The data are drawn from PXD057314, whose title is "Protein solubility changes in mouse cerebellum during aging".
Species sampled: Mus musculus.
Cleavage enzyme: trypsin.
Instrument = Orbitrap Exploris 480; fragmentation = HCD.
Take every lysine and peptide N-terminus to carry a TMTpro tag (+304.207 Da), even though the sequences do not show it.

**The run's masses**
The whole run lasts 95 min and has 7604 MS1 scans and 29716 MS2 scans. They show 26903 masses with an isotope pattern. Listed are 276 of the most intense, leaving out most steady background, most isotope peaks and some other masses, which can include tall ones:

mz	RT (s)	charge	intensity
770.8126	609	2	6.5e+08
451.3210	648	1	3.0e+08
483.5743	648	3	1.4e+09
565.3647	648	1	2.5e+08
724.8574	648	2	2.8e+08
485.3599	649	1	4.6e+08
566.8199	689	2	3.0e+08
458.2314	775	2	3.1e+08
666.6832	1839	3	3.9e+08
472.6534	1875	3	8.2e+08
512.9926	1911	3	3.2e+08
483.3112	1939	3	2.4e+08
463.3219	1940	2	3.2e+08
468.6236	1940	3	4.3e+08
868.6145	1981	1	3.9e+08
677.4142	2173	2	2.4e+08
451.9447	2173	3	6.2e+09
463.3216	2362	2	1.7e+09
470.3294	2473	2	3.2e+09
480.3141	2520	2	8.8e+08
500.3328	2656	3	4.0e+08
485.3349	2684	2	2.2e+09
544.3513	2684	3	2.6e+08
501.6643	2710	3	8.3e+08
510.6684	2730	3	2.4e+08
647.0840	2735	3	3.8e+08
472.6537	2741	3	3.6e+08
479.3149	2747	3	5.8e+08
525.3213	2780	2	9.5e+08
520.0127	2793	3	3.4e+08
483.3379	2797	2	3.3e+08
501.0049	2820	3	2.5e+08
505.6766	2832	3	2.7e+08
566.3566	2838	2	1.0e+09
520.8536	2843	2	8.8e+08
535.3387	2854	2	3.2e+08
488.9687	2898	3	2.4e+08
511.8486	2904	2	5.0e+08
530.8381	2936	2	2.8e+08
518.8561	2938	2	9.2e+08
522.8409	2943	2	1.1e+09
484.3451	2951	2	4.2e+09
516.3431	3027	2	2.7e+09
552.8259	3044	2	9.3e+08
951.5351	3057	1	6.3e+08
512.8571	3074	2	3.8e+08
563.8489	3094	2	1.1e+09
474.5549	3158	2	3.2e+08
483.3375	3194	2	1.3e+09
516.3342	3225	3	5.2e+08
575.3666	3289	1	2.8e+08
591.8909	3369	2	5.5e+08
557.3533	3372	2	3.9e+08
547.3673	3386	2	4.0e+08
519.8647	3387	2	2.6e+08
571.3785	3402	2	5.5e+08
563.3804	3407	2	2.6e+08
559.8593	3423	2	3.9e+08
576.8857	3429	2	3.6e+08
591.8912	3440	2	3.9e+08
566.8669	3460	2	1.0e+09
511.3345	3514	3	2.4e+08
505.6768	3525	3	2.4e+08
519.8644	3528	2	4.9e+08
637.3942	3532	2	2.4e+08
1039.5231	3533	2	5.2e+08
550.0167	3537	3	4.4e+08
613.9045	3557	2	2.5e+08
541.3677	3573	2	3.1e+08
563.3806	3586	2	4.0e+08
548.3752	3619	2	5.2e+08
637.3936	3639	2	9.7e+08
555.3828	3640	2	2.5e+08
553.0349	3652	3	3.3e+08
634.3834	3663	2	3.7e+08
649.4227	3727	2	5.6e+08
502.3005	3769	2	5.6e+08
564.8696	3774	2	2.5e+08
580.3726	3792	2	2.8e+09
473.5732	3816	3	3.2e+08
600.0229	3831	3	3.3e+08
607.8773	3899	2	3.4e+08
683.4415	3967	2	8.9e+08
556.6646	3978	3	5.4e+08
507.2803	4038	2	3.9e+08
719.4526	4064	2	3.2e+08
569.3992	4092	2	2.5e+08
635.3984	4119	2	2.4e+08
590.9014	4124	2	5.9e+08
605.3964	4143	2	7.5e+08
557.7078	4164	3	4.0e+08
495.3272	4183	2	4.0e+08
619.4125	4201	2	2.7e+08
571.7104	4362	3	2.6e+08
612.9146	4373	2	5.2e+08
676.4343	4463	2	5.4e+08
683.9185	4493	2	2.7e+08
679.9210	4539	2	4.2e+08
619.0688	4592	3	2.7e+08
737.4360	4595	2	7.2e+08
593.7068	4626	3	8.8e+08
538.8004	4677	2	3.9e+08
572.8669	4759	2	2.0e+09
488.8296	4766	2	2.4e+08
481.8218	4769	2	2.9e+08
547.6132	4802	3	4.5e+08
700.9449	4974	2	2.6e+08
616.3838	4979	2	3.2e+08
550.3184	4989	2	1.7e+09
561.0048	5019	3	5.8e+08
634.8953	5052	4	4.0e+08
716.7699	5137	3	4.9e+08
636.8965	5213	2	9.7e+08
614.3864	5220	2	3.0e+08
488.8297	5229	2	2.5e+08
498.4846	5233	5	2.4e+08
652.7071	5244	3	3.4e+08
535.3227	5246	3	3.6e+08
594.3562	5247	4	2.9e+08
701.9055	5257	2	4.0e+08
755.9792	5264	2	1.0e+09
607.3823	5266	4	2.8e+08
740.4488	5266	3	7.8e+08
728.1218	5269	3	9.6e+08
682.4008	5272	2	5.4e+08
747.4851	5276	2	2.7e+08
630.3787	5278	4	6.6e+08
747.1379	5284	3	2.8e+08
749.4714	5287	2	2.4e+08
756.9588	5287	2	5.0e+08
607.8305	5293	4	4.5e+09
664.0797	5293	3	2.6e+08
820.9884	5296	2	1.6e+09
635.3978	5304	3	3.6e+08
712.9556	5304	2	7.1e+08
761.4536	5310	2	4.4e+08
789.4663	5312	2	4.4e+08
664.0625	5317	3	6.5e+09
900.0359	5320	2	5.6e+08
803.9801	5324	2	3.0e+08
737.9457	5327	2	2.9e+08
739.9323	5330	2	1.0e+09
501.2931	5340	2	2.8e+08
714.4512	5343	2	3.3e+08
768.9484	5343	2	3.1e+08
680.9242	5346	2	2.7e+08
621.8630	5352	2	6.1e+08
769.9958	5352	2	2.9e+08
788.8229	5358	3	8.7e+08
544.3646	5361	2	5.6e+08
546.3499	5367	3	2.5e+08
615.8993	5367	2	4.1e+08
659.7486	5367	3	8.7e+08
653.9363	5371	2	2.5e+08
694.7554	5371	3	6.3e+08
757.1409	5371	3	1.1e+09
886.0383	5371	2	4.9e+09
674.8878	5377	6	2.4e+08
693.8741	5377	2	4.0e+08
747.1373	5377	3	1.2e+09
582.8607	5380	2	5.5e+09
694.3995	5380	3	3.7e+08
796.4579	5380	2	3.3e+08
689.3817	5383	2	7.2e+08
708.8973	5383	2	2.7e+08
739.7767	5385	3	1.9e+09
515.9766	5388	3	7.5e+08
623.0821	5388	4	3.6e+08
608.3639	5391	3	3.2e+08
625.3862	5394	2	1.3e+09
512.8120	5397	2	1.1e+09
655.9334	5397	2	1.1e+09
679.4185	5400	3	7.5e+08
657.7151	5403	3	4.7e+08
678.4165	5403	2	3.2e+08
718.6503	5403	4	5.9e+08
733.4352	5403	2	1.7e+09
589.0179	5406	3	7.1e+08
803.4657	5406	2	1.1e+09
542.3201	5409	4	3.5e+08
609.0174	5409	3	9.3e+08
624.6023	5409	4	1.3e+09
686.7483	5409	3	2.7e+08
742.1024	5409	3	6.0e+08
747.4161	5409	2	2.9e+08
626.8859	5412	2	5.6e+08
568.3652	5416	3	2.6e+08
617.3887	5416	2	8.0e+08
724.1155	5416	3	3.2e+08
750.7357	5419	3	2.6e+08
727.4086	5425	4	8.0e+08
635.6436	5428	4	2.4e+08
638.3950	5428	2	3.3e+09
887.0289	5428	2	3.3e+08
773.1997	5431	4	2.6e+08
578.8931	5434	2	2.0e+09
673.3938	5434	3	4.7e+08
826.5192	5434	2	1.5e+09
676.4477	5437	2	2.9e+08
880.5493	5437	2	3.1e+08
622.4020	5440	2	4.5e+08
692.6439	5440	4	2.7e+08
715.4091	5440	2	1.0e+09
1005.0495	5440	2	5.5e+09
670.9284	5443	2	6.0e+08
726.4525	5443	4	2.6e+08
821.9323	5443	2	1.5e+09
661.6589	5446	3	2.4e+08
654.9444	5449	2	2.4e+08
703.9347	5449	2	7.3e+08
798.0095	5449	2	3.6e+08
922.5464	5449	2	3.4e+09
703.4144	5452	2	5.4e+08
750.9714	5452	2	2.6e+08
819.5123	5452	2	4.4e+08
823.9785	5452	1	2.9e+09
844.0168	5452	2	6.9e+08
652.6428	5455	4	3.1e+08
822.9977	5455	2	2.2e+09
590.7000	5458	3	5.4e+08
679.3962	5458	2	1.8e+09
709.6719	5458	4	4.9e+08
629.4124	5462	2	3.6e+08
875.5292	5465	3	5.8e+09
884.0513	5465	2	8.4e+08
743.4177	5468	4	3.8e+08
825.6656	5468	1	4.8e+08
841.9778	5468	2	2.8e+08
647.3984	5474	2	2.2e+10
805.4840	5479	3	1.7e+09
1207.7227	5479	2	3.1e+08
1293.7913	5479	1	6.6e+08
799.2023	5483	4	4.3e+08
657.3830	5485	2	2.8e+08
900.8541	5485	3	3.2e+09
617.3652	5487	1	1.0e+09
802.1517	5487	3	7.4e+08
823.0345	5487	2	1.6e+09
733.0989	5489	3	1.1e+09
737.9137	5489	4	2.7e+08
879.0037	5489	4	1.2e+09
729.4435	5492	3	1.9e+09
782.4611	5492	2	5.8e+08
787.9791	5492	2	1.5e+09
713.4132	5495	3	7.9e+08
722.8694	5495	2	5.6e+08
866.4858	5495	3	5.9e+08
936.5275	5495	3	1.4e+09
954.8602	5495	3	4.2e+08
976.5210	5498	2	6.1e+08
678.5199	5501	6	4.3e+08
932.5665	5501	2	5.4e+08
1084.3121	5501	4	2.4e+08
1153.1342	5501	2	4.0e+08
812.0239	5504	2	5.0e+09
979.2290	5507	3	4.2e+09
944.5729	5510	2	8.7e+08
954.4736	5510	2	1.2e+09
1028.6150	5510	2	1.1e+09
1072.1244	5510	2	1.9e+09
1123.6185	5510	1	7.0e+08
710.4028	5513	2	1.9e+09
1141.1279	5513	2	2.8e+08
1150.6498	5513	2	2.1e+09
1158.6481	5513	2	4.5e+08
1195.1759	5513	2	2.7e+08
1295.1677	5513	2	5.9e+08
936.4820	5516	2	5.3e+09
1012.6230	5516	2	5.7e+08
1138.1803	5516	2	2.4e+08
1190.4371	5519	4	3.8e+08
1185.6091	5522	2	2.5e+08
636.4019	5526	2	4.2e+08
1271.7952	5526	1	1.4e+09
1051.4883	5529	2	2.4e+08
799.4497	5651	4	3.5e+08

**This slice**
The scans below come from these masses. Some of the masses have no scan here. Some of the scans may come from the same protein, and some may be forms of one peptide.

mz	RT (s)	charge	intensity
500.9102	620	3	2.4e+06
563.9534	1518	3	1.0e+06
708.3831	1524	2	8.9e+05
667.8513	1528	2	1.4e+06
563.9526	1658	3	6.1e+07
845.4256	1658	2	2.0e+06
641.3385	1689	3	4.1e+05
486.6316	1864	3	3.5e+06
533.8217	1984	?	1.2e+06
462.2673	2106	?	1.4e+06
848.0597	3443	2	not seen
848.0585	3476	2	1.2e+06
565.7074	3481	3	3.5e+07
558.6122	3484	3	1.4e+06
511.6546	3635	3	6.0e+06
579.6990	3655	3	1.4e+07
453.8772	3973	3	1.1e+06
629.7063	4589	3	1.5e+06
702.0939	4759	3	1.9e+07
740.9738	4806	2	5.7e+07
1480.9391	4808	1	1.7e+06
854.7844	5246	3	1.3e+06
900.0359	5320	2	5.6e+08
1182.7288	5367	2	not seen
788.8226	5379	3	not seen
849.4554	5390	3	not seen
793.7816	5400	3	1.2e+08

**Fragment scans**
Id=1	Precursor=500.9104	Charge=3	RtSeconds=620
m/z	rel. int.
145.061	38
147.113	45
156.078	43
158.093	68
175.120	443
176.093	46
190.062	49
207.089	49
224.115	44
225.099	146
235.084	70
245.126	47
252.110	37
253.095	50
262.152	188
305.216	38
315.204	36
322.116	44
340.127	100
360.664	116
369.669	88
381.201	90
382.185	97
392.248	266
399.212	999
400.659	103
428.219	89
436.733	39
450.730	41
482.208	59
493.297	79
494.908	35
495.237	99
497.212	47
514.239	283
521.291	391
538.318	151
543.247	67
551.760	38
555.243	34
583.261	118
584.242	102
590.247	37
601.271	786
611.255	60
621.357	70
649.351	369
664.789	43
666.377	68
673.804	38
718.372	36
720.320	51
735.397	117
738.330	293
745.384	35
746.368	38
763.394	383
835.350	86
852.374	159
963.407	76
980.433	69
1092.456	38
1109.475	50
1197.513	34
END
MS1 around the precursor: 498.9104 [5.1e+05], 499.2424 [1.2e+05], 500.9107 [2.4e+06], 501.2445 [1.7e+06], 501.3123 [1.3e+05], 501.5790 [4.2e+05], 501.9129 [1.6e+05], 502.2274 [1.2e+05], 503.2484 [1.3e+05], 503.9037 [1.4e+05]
Annotated peaks: y1-NH3 at 158.093 | y1 at 175.120 | int. HS-H2O at 207.089 | int. NH-CO at 224.115 | int. HS at 225.099 | y2-NH3 at 245.126 | int. NH at 252.110 | int. DH at 253.095 | y2 at 262.152 | tag ion at 305.216 | int. HSD-H2O at 322.116 | int. HSD at 340.127 | y6-H2O++ at 360.664 | y6++ at 369.669 | y3-H2O at 381.201 | y3-NH3 at 382.185 | b1 at 392.248 | y3 at 399.212 | b5++ at 450.730 | y8-NH3++ at 482.208 | a2 at 493.297 | precursor-H2O+++ at 494.908 | precursor-NH3+++ at 495.237 | y4-NH3 at 497.212 | y4 at 514.239 | b2 at 521.291 | b7-NH3++ at 543.247 | b7++ at 551.760 | y9++ at 555.243 | y5-H2O at 583.261 | y5-NH3 at 584.242 | y5 at 601.271 | a3 at 621.357 | b3 at 649.351 | y6-H2O at 720.320 | a4 at 735.397 | y6 at 738.330 | b4-H2O at 745.384 | b4-NH3 at 746.368 | b4 at 763.394 | y7-NH3 at 835.350 | y7 at 852.374 | y8-NH3 at 963.407 | y8 at 980.433 | y9-NH3 at 1092.456 | y9 at 1109.475
Sequences that fit: {"SEQNHSDHSR": "99%"}
From: Phytanoyl-CoA dioxygenase domain-containing protein 1 (Phyhd1, Q9DB26)

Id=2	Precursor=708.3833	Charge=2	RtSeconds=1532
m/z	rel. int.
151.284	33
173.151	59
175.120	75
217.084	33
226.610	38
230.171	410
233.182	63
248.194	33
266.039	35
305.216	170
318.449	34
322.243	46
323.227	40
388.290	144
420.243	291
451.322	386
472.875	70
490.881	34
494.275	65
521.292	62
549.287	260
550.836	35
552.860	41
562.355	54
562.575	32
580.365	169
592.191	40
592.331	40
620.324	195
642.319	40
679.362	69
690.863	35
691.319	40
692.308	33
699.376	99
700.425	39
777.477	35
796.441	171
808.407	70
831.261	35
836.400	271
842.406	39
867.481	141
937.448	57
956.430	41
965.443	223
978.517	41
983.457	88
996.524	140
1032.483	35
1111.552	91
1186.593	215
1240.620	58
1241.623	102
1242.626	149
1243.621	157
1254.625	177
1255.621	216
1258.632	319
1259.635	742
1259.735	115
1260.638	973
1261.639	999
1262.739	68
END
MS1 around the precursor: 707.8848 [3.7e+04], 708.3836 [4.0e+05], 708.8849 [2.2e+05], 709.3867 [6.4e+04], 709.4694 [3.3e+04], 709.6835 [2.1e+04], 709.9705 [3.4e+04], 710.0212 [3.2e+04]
Annotated peaks: tag ion at 305.216 | b1 at 420.243 | y1 at 451.322 | a2 at 521.292 | b2 at 549.287 | y2-H2O at 562.355 | y2 at 580.365 | a3 at 592.331 | b3 at 620.324 | precursor-H2O++ at 699.376 | y4 at 796.441 | a5 at 808.407 | b5 at 836.400 | y5 at 867.481 | a6 at 937.448 | b6 at 965.443 | y6-H2O at 978.517 | y6 at 996.524
Sequences that fit: {"DEASEEK": "95%"}
From: Microtubule-associated protein 1A (Map1a, Q9QYR6)

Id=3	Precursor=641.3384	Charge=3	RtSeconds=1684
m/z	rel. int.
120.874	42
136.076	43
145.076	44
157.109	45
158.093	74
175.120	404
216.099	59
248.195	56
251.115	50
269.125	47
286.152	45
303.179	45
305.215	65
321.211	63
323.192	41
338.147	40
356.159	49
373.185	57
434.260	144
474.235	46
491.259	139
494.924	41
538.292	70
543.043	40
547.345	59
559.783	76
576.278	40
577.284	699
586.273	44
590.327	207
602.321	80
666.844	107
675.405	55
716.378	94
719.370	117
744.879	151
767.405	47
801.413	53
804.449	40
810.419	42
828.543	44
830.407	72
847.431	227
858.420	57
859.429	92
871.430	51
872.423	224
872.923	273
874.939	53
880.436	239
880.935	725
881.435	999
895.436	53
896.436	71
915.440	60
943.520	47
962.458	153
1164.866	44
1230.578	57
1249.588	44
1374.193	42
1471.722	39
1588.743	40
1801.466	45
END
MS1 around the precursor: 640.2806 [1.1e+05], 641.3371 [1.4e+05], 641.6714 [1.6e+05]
Annotated peaks: y1-H2O at 157.109 | y1-NH3 at 158.093 | y1 at 175.120 | y2-NH3 at 286.152 | y2 at 303.179 | tag ion at 305.215 | y3-NH3 at 373.185 | b1 at 434.260 | y4-NH3 at 474.235 | y4 at 491.259 | b6++ at 538.292 | b2 at 547.345 | y9++ at 559.783 | y5 at 590.327 | b7++ at 602.321 | b8++ at 666.844 | b3 at 675.405 | b9++ at 716.378 | y6 at 719.370 | y12++ at 744.879 | b11-H2O++ at 801.413 | b4 at 804.449 | b11++ at 810.419 | y7-NH3 at 830.407 | y7 at 847.431 | b5-NH3 at 943.520 | y8 at 962.458 | y10-NH3 at 1230.578 | y12-NH3 at 1471.722
Sequences that fit: {"ELQERDQEVTSQR": "99%"}
From: Centrosome-associated protein CEP250 (Cep250, Q60952)

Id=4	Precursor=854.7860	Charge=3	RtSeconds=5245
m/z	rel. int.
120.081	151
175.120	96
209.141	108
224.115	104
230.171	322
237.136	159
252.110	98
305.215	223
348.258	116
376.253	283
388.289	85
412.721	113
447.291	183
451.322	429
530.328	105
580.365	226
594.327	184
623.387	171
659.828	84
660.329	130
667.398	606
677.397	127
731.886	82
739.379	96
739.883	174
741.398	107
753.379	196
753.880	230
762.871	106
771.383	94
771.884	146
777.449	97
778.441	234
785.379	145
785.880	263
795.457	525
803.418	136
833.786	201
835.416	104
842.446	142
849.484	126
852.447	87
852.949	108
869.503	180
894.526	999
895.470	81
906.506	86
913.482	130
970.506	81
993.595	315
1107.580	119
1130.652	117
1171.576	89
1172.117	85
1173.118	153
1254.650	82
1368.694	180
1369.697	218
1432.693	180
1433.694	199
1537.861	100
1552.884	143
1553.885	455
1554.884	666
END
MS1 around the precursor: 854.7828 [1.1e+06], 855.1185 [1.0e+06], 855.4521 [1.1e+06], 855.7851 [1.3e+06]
Annotated peaks: imm F at 120.081 | int. HV-CO at 209.141 | int. NH-CO at 224.115 | int. HV at 237.136 | int. NH at 252.110 | tag ion at 305.215 | a1 at 348.258 | b1 at 376.253 | b2 at 447.291 | y1 at 451.322 | b3-CH4SO at 530.328 | y2 at 580.365 | b3 at 594.327 | y3 at 667.398 | b4-CH4SO at 677.397 | b4 at 741.398 | y4-H2O at 777.449 | b5-CH4SO at 778.441 | b12++ at 785.379 | b12++ iso1 at 785.880 | y4 at 795.457 | b5 at 842.446 | b6-CH4SO at 849.484 | y13-NH3++ at 852.447 | y13-NH3++ iso1 at 852.949 | y5 at 894.526 | b6-H2O at 895.470 | b7-CH4SO at 906.506 | b6 at 913.482 | b7 at 970.506 | y6 at 993.595 | b9-CH4SO at 1107.580 | y7 at 1130.652 | b9 at 1171.576 | b10-CH4SO at 1254.650 | b11-CH4SO at 1368.694 | b11-CH4SO iso1 at 1369.697 | b11 at 1432.693 | b11 iso1 at 1433.694
Sequences that fit: {"AAM[+15.9949]FTAGSNFNHVVQSEK": "99%"}
From: Protein-S-isoprenylcysteine O-methyltransferase (Icmt, Q9EQK7)

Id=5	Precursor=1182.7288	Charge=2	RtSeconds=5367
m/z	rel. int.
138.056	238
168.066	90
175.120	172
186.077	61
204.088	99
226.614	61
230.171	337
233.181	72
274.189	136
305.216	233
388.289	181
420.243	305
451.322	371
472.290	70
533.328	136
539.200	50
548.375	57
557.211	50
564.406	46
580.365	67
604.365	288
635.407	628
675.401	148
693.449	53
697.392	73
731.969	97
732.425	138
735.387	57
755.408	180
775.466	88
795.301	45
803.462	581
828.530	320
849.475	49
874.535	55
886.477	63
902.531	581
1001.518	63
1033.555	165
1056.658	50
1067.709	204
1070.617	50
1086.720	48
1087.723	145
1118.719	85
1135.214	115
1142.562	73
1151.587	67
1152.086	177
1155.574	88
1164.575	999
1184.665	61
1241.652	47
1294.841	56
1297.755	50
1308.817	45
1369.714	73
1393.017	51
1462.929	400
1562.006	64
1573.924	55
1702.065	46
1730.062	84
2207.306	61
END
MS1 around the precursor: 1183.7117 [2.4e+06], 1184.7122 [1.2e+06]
Annotated peaks: tag ion at 305.216 | b1 at 420.243 | y1 at 451.322 | b2 at 533.328 | b3 at 604.365 | y3 at 635.407 | b4 at 675.401 | y8++ at 731.969 | b5 at 732.425 | a6 at 775.466 | b6 at 803.462 | int. PANLK at 828.530 | a7 at 874.535 | b7 at 902.531 | y4 at 1067.709 | b9 at 1070.617 | b10 at 1184.665 | y6 at 1294.841 | b11 at 1297.755 | y8 at 1462.929 | y9 at 1562.006 | a12 at 1702.065 | b12 at 1730.062
Sequences that fit: {"DLAAGAVPANLKPSK": "99%"}
From: Microtubule-associated protein 1A (Map1a, Q9QYR6)

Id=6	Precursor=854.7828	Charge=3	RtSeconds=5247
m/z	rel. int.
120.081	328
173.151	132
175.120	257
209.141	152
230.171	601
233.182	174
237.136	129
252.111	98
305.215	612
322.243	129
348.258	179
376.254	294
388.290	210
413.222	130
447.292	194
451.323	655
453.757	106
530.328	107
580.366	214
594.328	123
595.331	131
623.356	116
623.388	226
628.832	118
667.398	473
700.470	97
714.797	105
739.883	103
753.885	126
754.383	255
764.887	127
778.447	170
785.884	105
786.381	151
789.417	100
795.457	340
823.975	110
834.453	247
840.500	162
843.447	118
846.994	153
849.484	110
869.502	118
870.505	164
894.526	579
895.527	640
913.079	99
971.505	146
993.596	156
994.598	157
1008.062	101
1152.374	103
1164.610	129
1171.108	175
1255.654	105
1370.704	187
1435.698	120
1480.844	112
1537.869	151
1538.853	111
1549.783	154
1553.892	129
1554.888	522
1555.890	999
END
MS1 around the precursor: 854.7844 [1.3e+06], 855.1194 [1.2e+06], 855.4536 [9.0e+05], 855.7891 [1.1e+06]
Same precursor as scan 4 and at about the same time. The peaks in common include that scan's b2, b3, y1, y2, y3, y4, y5 and y6.
Annotated peaks: imm F at 120.081 | tag ion at 305.215 | a1 at 348.258 | b1 at 376.254 | b2 at 447.292 | y1 at 451.323 | b3-CH4SO at 530.328 | y2 at 580.366 | b3 at 594.328 | y3 at 667.398 | b5-CH4SO at 778.447 | y4 at 795.457 | b6-CH4SO at 849.484 | y5 at 894.526 | y5 iso1 at 895.527 | y6 at 993.596 | y6 iso1 at 994.598
Sequences that fit: {"AAM[+15.9949]FTAGSNFNHVVQSEK": "99%"}
From: Protein-S-isoprenylcysteine O-methyltransferase (Icmt, Q9EQK7)

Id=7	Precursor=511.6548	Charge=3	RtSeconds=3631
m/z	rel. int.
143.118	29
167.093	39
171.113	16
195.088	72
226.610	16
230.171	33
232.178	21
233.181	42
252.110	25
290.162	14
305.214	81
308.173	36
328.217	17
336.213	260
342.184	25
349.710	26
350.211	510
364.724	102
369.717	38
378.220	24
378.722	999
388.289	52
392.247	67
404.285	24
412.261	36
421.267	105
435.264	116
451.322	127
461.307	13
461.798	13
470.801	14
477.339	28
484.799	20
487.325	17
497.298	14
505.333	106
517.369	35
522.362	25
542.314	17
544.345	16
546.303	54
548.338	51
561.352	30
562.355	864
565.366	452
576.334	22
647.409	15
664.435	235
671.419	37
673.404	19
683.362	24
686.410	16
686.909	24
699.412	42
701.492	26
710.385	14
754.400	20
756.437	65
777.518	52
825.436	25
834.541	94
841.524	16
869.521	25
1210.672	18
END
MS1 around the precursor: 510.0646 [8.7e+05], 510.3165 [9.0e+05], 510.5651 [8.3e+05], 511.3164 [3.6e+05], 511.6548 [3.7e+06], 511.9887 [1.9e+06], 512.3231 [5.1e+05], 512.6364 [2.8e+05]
Annotated peaks: int. LG-CO at 143.118 | int. GH-CO at 167.093 | int. LG at 171.113 | int. GH at 195.088 | int. GHG at 252.110 | tag ion at 305.214 | int. LGH at 308.173 | b4++ at 350.211 | b5-H2O++ at 369.717 | b5++ at 378.722 | b1 at 392.247 | b6++ at 435.264 | y1 at 451.322 | a2 at 477.339 | b7++ at 484.799 | b2-H2O at 487.325 | b2 at 505.333 | b3-H2O at 544.345 | y2-NH3 at 548.338 | b3 at 562.355 | y2 at 565.366 | y3-NH3 at 647.409 | y3 at 664.435 | a4 at 671.419 | b4 at 699.412 | b5 at 756.437 | y4 at 777.518 | y5 at 834.541 | a6 at 841.524 | b6 at 869.521
Sequences that fit: {"SLGHGLVNK": "99%"}
From: WD repeat domain 36 (Wdr36, Q3TAQ9)

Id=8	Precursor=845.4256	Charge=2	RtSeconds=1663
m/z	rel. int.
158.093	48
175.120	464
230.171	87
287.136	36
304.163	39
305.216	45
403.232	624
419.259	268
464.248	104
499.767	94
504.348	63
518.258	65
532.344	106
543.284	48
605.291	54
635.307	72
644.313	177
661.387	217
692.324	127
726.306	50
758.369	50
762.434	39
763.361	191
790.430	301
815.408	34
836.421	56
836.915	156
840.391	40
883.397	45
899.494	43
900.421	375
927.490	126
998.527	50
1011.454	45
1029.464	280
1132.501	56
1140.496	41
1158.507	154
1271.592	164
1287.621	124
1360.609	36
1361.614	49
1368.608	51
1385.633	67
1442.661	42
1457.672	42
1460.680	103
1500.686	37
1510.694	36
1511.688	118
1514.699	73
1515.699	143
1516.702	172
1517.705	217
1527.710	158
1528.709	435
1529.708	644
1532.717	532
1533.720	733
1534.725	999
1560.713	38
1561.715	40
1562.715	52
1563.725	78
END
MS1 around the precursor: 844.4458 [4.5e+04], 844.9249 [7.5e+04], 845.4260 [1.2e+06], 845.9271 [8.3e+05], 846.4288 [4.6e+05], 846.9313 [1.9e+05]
Annotated peaks: y1-NH3 at 158.093 | y1 at 175.120 | y2-NH3 at 287.136 | y2 at 304.163 | tag ion at 305.216 | y3 at 403.232 | b1 at 419.259 | b6++ at 499.767 | a2 at 504.348 | y4 at 518.258 | b2 at 532.344 | b7++ at 543.284 | y5 at 605.291 | b9-H2O++ at 635.307 | b9++ at 644.313 | b3 at 661.387 | y6 at 692.324 | b11++ at 758.369 | a4 at 762.434 | y7 at 763.361 | b4 at 790.430 | precursor-H2O++ at 836.421 | precursor-NH3++ at 836.915 | y8-NH3 at 883.397 | a5 at 899.494 | y8 at 900.421 | b5 at 927.490 | b6 at 998.527 | y9-H2O at 1011.454 | y9 at 1029.464 | y10-H2O at 1140.496 | y10 at 1158.507 | y11 at 1271.592 | b9 at 1287.621
Sequences that fit: {"NIEEHASSDVER": "99%"}
From: Ras-related protein Rab-8B (Rab8b, P61028)

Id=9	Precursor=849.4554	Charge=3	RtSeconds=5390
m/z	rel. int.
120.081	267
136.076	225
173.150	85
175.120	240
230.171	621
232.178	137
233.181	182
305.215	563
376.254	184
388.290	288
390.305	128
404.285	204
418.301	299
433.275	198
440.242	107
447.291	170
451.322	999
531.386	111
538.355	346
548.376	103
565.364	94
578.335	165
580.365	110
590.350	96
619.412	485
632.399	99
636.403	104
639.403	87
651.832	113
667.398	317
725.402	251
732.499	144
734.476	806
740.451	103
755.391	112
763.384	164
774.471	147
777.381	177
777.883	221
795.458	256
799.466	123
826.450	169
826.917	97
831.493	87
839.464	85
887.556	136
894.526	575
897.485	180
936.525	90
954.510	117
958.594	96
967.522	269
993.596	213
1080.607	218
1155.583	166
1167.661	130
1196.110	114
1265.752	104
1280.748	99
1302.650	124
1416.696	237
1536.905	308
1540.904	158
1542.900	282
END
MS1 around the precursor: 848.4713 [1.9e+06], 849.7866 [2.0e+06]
Relative to scan 6, the neutral mass is about 15.98 Da lighter. Shared peaks include that scan's b1, b2, y1, y2, y3, y4, y5 and y6. Shifted by that mass: scan 6's b3 to 578.335.
Annotated peaks: imm F at 120.081 | tag ion at 305.215 | b1 at 376.254 | b2 at 447.291 | y1 at 451.322 | b3 at 578.335 | y2 at 580.365 | y3 at 667.398 | b4 at 725.402 | b12++ at 777.381 | b12++ iso1 at 777.883 | y4 at 795.458 | b5 at 826.450 | b13++ at 826.917 | y5 at 894.526 | b6 at 897.485 | b7 at 954.510 | y6 at 993.596 | b9 at 1155.583 | b10 at 1302.650 | b11 at 1416.696
Sequences that fit: {"AAMFTAGSNFNHVVQSEK": "99%"}
From: Protein-S-isoprenylcysteine O-methyltransferase (Icmt, Q9EQK7)

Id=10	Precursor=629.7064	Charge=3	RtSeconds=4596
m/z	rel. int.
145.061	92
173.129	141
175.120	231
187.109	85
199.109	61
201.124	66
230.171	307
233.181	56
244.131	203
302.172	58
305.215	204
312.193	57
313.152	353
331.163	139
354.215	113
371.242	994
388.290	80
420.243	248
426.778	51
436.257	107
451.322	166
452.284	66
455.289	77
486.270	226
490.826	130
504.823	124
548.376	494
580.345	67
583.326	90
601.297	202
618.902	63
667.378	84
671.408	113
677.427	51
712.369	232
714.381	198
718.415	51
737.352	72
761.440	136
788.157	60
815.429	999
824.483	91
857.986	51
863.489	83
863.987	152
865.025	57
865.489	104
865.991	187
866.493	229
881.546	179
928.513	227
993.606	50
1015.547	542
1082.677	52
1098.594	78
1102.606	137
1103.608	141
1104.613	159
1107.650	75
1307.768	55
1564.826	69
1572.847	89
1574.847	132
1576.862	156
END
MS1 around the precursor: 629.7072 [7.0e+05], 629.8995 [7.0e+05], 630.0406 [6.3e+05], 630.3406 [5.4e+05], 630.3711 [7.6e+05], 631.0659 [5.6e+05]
Annotated peaks: y1 at 175.120 | tag ion at 305.215 | b1 at 452.284 | b2 at 580.345 | b3 at 667.378 | y3-NH3 at 677.427 | y10++ at 718.415 | y6 at 993.606 | y7 at 1107.650 | y9 at 1307.768
Sequences that fit: {"FQSLNAEVSKR": "90%"}
From: Leukocyte elastase inhibitor A (Serpinb1a, Q9D154)

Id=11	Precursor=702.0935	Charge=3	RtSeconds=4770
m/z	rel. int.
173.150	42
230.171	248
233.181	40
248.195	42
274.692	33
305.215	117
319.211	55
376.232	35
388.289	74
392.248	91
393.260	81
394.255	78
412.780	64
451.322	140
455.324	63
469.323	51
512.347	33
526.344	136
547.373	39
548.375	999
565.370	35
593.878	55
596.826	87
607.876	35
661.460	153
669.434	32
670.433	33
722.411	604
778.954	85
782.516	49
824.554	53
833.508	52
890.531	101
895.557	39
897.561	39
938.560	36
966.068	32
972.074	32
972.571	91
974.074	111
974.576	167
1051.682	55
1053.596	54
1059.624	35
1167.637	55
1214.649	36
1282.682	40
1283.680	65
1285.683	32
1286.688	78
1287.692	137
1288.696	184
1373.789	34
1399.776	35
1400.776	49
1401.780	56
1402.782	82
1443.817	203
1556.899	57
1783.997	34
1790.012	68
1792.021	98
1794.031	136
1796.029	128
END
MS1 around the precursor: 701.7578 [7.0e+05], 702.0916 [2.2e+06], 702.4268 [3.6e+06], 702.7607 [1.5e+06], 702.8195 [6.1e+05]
Annotated peaks: y2++ at 274.692 | tag ion at 305.215 | b1 at 392.248 | b2++ at 412.780 | y1 at 451.322 | b3++ at 469.323 | b4++ at 526.344 | y2 at 548.375 | b5++ at 607.876 | y3 at 661.460 | b8++ at 722.411 | b9++ at 778.954 | b2 at 824.554 | y5 at 833.508 | y6 at 890.531 | b4 at 1051.682 | y7 at 1053.596 | y8 at 1167.637 | b8 at 1443.817 | b9 at 1556.899
Sequences that fit: {"SKINYGGDIPK": "99%"}
From: SEC14-like protein 2 (Sec14l2, Q99J08)

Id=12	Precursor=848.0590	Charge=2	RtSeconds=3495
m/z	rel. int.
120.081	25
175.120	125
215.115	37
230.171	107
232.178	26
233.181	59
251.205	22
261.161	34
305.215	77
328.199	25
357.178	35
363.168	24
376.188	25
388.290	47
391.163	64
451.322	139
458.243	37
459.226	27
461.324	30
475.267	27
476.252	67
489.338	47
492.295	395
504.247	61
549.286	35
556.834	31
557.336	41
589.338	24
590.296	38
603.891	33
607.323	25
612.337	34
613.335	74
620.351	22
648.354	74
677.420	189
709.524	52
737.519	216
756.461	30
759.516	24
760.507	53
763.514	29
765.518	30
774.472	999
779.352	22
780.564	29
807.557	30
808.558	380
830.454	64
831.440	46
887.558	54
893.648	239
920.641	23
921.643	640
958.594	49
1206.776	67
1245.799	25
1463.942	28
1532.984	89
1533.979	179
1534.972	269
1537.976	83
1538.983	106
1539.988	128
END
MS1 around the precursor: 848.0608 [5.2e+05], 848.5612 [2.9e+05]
Annotated peaks: tag ion at 305.215 | y1 at 451.322 | y3 at 677.420 | a1 at 709.524 | b1 at 737.519 | y4-H2O at 756.461 | y4 at 774.472 | a2 at 780.564 | b2 at 808.558 | y5 at 887.558 | a3 at 893.648 | b3 at 921.643 | y6 at 958.594
Sequences that fit: {"KALPPEK": "98%"}
From: Heterogeneous nuclear ribonucleoprotein U (Hnrnpu, Q8VEK3)

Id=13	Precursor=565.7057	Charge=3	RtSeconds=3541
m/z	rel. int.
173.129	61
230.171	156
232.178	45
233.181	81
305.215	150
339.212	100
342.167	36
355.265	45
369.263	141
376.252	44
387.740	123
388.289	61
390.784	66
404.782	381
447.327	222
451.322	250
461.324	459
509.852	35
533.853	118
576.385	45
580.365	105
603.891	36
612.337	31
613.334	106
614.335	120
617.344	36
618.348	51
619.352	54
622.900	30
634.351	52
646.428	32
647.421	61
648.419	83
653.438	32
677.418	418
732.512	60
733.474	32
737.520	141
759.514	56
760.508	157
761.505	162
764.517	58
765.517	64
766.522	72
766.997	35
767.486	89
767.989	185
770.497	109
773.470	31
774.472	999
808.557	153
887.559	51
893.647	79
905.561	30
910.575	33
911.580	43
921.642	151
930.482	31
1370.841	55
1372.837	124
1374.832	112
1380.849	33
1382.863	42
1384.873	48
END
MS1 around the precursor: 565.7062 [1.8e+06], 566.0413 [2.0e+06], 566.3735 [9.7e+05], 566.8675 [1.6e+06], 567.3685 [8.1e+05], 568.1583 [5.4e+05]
The same neutral mass as scan 12, in a different charge state. Recurring here: scan 12's b1, b2, b3, y1, y3, y4 and y5.
Annotated peaks: tag ion at 305.215 | y3++ at 339.212 | b1++ at 369.263 | y4++ at 387.740 | b2++ at 404.782 | y1 at 451.322 | b3++ at 461.324 | b4++ at 509.852 | y2 at 580.365 | b6++ at 622.900 | y3 at 677.418 | b1 at 737.520 | y4 at 774.472 | b2 at 808.557 | y5 at 887.559 | a3 at 893.647 | b3 at 921.642
Sequences that fit: {"KALPPEK": "99%"}
From: Heterogeneous nuclear ribonucleoprotein U (Hnrnpu, Q8VEK3)

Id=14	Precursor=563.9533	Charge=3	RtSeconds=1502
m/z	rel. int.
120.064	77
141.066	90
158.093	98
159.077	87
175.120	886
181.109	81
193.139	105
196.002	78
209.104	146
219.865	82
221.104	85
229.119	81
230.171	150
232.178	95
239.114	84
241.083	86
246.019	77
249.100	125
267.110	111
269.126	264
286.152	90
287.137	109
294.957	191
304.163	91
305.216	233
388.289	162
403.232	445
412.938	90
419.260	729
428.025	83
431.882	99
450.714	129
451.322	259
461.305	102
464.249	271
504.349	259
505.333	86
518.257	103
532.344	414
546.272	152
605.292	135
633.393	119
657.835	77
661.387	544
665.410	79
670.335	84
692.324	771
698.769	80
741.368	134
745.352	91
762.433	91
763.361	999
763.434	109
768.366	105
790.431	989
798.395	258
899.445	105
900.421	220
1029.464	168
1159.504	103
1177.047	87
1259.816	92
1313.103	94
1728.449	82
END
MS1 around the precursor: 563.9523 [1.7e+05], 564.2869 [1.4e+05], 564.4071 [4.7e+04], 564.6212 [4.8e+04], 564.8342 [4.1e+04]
Same neutral mass as scan 8, at another charge, but 3 min earlier. Recurring here: scan 8's y2, y3, y4, y5, y6, y7, y8 and y9.
Annotated peaks: int. AS-H2O at 141.066 | y1-NH3 at 158.093 | int. AS at 159.077 | y1 at 175.120 | int. HA-CO at 181.109 | int. HA at 209.104 | int. VE at 229.119 | int. EH-CO at 239.114 | int. EH-H2O at 249.100 | int. EH at 267.110 | y2-H2O at 286.152 | y2-NH3 at 287.137 | y2 at 304.163 | tag ion at 305.216 | y3 at 403.232 | b1 at 419.260 | y8++ at 450.714 | b5++ at 464.249 | a2 at 504.349 | y4 at 518.257 | b2 at 532.344 | y5 at 605.292 | a3 at 633.393 | b3 at 661.387 | y6 at 692.324 | y7-H2O at 745.352 | a4 at 762.433 | y7 at 763.361 | b4 at 790.431 | y8 at 900.421 | y9 at 1029.464
Sequences that fit: {"NIEEHASSDVER": "99%"}
From: Ras-related protein Rab-8B (Rab8b, P61028)

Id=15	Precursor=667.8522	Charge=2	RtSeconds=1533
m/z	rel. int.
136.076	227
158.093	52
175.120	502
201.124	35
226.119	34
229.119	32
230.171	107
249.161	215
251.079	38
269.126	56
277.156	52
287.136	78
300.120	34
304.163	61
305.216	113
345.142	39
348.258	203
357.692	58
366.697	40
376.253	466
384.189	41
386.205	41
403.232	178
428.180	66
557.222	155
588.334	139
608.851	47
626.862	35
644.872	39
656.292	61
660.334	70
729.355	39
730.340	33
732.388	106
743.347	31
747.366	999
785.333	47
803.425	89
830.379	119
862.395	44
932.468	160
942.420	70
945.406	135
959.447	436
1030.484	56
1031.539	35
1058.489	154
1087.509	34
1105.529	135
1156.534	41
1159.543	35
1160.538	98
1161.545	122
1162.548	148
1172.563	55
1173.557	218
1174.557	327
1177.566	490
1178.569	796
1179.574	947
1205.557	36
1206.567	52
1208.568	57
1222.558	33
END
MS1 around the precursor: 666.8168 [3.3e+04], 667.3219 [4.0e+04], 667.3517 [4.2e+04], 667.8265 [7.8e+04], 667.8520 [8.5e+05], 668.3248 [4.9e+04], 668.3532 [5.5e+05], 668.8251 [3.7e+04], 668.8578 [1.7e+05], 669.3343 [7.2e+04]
Annotated peaks: y1-NH3 at 158.093 | y1 at 175.120 | int. EV-CO at 201.124 | int. EV at 229.119 | y2-NH3 at 287.136 | int. PDS at 300.120 | y2 at 304.163 | tag ion at 305.216 | int. SGAE at 345.142 | a1 at 348.258 | b1 at 376.253 | y3-NH3 at 386.205 | y3 at 403.232 | int. PDSGA at 428.180 | int. PDSGAE at 557.222 | b3 at 588.334 | y6 at 660.334 | y7-H2O at 729.355 | y7-NH3 at 730.340 | b5 at 732.388 | y7 at 747.366 | b6 at 803.425 | y8 at 862.395 | b7 at 932.468 | y9-NH3 at 942.420 | y9 at 959.447 | b8 at 1031.539
Sequences that fit: {"APDSGAEVER": "99%"}
From: Microtubule-associated protein 1A (Map1a, Q9QYR6)

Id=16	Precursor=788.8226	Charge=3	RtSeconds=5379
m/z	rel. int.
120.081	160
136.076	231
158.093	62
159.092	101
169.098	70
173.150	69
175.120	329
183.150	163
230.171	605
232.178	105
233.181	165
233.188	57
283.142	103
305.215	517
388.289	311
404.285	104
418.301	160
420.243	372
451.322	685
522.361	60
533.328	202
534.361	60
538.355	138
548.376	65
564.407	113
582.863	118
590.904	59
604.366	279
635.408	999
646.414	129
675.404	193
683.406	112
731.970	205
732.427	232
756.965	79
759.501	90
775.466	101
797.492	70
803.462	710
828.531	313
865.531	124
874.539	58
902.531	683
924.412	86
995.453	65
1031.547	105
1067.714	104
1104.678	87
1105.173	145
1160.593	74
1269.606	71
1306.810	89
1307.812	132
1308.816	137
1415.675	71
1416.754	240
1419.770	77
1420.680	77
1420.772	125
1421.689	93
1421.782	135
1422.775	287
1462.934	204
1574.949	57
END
Same neutral mass as scan 5, at another charge and at about the same time. The peaks in common include scan 5's b5, b6, b7, y1, y3, y4, y8 and y8++.
Annotated peaks: int. PA at 169.098 | int. PAN at 283.142 | tag ion at 305.215 | b1 at 420.243 | y1 at 451.322 | b2 at 533.328 | y4++ at 534.361 | y2 at 538.355 | y5++ at 590.904 | b3 at 604.366 | y3 at 635.408 | b4 at 675.404 | y8++ at 731.970 | b5 at 732.427 | a6 at 775.466 | b6 at 803.462 | int. PANLK at 828.531 | b12++ at 865.531 | a7 at 874.539 | b7 at 902.531 | y4 at 1067.714 | y8 at 1462.934
Sequences that fit: {"DLAAGAVPANLKPSK": "99%"}
From: Microtubule-associated protein 1A (Map1a, Q9QYR6)

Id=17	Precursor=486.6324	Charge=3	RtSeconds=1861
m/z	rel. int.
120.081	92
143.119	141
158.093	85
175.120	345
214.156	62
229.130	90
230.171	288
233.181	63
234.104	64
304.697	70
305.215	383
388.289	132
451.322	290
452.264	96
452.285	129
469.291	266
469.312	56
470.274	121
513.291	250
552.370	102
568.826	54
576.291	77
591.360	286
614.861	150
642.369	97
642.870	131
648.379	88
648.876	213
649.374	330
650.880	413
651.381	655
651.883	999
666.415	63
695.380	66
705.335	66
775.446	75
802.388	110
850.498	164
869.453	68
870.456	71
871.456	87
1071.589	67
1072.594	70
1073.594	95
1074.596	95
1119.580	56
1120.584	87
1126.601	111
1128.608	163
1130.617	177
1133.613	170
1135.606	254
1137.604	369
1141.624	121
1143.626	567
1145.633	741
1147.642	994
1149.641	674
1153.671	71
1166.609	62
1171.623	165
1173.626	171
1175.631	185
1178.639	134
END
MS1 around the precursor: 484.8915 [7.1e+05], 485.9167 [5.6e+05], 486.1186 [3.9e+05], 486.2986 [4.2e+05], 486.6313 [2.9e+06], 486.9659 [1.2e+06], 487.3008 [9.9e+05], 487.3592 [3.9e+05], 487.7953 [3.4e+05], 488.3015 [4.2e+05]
Annotated peaks: imm F at 120.081 | b2++ at 304.697 | tag ion at 305.215 | y1 at 451.322 | b1 at 452.285 | y2 at 552.370 | b2-NH3 at 591.360 | y3 at 666.415 | b4-NH3 at 775.446 | y5 at 850.498
Sequences that fit: {"FRPSNTK": "90%"}
From: Wings apart-like protein homolog (Wapl, Q65Z40)

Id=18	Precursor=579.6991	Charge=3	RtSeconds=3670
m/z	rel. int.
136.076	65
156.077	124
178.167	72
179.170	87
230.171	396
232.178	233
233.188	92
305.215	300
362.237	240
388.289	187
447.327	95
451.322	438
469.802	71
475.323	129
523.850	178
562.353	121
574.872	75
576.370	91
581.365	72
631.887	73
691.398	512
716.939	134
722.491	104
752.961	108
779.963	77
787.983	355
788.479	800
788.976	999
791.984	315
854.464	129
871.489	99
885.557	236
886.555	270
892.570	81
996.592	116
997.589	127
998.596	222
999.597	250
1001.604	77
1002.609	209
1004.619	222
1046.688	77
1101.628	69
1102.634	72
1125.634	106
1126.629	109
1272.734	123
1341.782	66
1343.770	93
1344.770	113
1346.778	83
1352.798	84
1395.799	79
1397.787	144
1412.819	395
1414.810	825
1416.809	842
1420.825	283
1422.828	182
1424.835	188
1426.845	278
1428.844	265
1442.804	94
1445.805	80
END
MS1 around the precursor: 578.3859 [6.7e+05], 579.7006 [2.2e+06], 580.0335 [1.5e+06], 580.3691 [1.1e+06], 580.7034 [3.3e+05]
Annotated peaks: imm Y at 136.076 | tag ion at 305.215 | b1 at 362.237 | a2 at 447.327 | y1 at 451.322 | b2 at 475.323 | y3++ at 523.850 | b3 at 576.370 | y4++ at 581.365 | y5++ at 631.887 | b4 at 691.398 | b5 at 854.464 | y3 at 1046.688
Sequences that fit: {"GITDYKK": "99%"}
From: Voltage-dependent calcium channel subunit alpha-2/delta-1 (Cacna2d1, O08532)

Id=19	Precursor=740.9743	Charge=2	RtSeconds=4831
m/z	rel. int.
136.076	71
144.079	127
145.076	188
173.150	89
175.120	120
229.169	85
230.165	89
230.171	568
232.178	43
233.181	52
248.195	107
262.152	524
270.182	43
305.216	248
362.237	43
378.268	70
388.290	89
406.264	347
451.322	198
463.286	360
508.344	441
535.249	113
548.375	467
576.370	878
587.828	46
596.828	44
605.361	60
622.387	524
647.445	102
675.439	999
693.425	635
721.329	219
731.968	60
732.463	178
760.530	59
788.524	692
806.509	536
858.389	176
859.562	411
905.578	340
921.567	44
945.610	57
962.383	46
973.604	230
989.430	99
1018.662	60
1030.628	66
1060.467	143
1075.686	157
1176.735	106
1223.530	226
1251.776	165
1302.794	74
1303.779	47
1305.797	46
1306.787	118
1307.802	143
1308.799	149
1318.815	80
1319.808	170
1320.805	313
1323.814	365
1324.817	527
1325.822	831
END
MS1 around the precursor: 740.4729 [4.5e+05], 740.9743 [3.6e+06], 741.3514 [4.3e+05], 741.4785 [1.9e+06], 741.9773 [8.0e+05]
Annotated peaks: int. GIV at 270.182 | tag ion at 305.216 | a1 at 378.268 | b1 at 406.264 | y1 at 451.322 | b2 at 463.286 | y2 at 508.344 | a3 at 548.375 | b3 at 576.370 | y3-NH3 at 605.361 | y3 at 622.387 | a4 at 647.445 | b4 at 675.439 | y4 at 693.425 | precursor-H2O++ at 731.968 | precursor-NH3++ at 732.463 | a5 at 760.530 | b5 at 788.524 | y5 at 806.509 | b6 at 859.562 | y6 at 905.578 | a7 at 945.610 | b7 at 973.604 | y7 at 1018.662 | b8 at 1030.628 | y8 at 1075.686
Sequences that fit: {"TGIVLANGK": "99%"}
From: Microtubule-associated protein 1A (Map1a, Q9QYR6)

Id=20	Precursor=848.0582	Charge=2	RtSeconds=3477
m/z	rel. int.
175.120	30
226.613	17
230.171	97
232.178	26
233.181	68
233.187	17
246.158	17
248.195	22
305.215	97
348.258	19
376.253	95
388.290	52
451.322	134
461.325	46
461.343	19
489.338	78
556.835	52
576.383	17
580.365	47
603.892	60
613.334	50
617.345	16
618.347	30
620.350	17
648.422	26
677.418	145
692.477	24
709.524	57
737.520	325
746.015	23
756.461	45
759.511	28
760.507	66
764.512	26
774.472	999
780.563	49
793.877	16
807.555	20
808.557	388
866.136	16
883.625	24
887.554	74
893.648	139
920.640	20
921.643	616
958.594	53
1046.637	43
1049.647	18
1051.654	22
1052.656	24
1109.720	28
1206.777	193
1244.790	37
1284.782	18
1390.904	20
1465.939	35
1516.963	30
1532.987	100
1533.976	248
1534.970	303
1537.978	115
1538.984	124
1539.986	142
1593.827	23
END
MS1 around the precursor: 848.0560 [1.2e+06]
The same precursor as scan 12 and at about the same time. The peaks in common include that scan's b1, b2, b3, y1, y3, y4, y5 and y6.
Annotated peaks: tag ion at 305.215 | y1 at 451.322 | y2 at 580.365 | y3 at 677.418 | a1 at 709.524 | b1 at 737.520 | y4-H2O at 756.461 | y4 at 774.472 | a2 at 780.563 | b2 at 808.557 | y5 at 887.554 | a3 at 893.648 | b3 at 921.643 | y6 at 958.594 | b6 at 1244.790
Sequences that fit: {"KALPPEK": "99%"}
From: Heterogeneous nuclear ribonucleoprotein U (Hnrnpu, Q8VEK3)

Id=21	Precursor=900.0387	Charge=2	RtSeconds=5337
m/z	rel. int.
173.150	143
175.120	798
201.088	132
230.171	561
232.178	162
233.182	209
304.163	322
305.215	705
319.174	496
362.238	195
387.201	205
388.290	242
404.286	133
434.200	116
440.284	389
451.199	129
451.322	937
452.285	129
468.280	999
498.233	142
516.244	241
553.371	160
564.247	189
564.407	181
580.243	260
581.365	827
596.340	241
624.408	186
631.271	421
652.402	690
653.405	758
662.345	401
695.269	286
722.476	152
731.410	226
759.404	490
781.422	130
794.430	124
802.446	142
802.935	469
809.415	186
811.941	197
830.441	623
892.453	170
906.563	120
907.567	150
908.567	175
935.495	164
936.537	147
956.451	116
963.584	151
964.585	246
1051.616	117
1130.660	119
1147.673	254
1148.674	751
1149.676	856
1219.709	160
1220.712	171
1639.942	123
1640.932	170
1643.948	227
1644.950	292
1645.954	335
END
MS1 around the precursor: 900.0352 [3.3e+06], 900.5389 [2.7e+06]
Annotated peaks: tag ion at 305.215 | a1 at 440.284 | y1 at 451.322 | b1 at 468.280 | a2 at 553.371 | y2 at 564.407 | b2 at 581.365 | a3 at 624.408 | b3 at 652.402 | y4 at 722.476 | y6 at 906.563 | y7 at 963.584 | y9 at 1147.673
Sequences that fit: {"YLAPSGPSGTLK": "99%"}
From: Fascin (Fscn1, Q61553)

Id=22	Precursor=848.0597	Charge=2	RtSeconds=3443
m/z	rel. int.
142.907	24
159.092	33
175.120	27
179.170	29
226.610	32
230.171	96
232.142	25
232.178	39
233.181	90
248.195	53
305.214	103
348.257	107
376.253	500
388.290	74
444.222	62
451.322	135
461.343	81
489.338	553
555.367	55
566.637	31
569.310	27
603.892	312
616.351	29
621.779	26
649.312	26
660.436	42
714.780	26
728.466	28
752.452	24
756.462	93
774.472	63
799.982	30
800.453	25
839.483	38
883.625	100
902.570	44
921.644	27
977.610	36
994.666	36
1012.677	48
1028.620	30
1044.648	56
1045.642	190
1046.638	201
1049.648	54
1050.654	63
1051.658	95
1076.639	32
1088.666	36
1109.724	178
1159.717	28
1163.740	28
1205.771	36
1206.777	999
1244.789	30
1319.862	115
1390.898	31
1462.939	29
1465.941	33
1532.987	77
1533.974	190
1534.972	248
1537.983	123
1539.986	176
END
Annotated peaks: tag ion at 305.214 | a1 at 348.257 | b1 at 376.253 | y1 at 451.322 | a2 at 461.343 | b2 at 489.338 | y4++ at 555.367 | y5++ at 603.892 | y6++ at 660.436 | int. PPEK at 756.462 | y2 at 883.625 | y3-H2O at 994.666 | y3 at 1012.677 | y4 at 1109.724 | y5 at 1206.777 | b6 at 1244.789 | y6 at 1319.862
Sequences that fit: {"ALPPEKK": "99%"}
From: Heterogeneous nuclear ribonucleoprotein U (Hnrnpu, Q8VEK3) (or a close relative)

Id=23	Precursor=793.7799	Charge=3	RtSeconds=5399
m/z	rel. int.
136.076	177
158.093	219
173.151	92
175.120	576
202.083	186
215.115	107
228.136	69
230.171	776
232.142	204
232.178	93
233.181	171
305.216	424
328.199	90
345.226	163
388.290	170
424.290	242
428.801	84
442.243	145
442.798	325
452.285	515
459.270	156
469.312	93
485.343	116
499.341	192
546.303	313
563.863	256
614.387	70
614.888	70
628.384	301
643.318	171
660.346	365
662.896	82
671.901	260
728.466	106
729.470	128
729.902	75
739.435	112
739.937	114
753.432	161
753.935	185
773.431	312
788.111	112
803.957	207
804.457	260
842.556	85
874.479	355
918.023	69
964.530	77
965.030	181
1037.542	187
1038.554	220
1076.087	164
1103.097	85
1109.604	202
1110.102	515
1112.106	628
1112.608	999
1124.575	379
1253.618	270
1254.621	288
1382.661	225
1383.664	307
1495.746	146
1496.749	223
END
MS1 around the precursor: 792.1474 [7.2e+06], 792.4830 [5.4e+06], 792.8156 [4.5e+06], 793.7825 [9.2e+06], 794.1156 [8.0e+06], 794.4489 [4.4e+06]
Annotated peaks: imm Y at 136.076 | y1-NH3 at 158.093 | y1 at 175.120 | int. NS at 202.083 | y2-NH3 at 215.115 | int. LN at 228.136 | y2 at 232.142 | tag ion at 305.216 | y3-NH3 at 328.199 | y3 at 345.226 | a1 at 424.290 | y4-NH3 at 442.243 | b2++ at 442.798 | b1 at 452.285 | y4 at 459.270 | b3++ at 499.341 | y5 at 546.303 | b4++ at 563.863 | b5++ at 628.384 | y6-NH3 at 643.318 | y6 at 660.346 | b6-H2O++ at 662.896 | b6++ at 671.901 | b7++ at 753.432 | b7++ iso1 at 753.935 | y7 at 773.431 | precursor-NH3+++ at 788.111 | b8++ at 803.957 | b8++ iso1 at 804.457 | y8 at 874.479 | y14++ at 964.530 | y9 at 1037.542 | y9 iso1 at 1038.554 | y10 at 1124.575 | y11 at 1253.618 | y11 iso1 at 1254.621 | y12 at 1382.661 | y12 iso1 at 1383.664 | y13 at 1495.746 | y13 iso1 at 1496.749
Sequences that fit: {"FKIEESYTLNSNLGR": "99%"}
From: Leukocyte elastase inhibitor A (Serpinb1a, Q9D154)

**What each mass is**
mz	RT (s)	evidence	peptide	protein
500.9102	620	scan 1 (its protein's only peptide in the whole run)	SEQNHSDHSR	Phyhd1 (rests on one peptide)
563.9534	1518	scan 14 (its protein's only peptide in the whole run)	NIEEHASSDVER	Rab8b (rests on one peptide)
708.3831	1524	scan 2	DEASEEK	Map1a
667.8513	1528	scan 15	APDSGAEVER	Map1a
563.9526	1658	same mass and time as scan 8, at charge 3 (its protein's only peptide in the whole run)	NIEEHASSDVER	Rab8b (rests on one peptide)
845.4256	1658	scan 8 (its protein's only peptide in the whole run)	NIEEHASSDVER	Rab8b (rests on one peptide)
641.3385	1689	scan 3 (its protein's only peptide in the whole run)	ELQERDQEVTSQR	Cep250 (rests on one peptide)
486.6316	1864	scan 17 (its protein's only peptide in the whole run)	FRPSNTK	Wapl (rests on one peptide)
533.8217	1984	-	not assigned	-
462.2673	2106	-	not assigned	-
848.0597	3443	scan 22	ALPPEKK	Hnrnpu (or a close relative)
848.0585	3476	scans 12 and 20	KALPPEK	Hnrnpu
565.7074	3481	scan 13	KALPPEK	Hnrnpu
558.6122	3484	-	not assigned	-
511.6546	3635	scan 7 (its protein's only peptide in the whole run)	SLGHGLVNK	Wdr36 (rests on one peptide)
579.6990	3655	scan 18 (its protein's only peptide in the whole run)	GITDYKK	Cacna2d1 (rests on one peptide)
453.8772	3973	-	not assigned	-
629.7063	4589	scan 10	FQSLNAEVSKR	Serpinb1a
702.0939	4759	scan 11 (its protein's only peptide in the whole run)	SKINYGGDIPK	Sec14l2 (rests on one peptide)
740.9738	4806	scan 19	TGIVLANGK	Map1a
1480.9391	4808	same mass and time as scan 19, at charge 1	TGIVLANGK	Map1a
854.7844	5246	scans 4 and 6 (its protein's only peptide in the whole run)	AAM[+15.9949]FTAGSNFNHVVQSEK	Icmt (rests on one peptide)
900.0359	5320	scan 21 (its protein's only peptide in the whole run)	YLAPSGPSGTLK	Fscn1 (rests on one peptide)
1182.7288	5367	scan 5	DLAAGAVPANLKPSK	Map1a
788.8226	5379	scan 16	DLAAGAVPANLKPSK	Map1a
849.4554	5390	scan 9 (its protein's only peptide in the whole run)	AAMFTAGSNFNHVVQSEK	Icmt (rests on one peptide)
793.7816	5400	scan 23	FKIEESYTLNSNLGR	Serpinb1a

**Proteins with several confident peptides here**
- Scans 2, 5, 15, 16 and 19: 4 peptides of Microtubule-associated protein 1A (Map1a, Q9QYR6). These scans cover residues 227-235, 298-312, 608-617 and 1513-1519 of its 2776 residues.
- Scans 10 and 23: 2 peptides of Leukocyte elastase inhibitor A (Serpinb1a, Q9D154). These scans cover residues 70-80 and 276-290 of its 379 residues.
- Scans 12, 13, 20 and 22: 2 peptides of Heterogeneous nuclear ribonucleoprotein U (Hnrnpu, Q8VEK3). These scans cover residues 651-658 of its 800 residues. 1 of the peptides could also come from a close relative.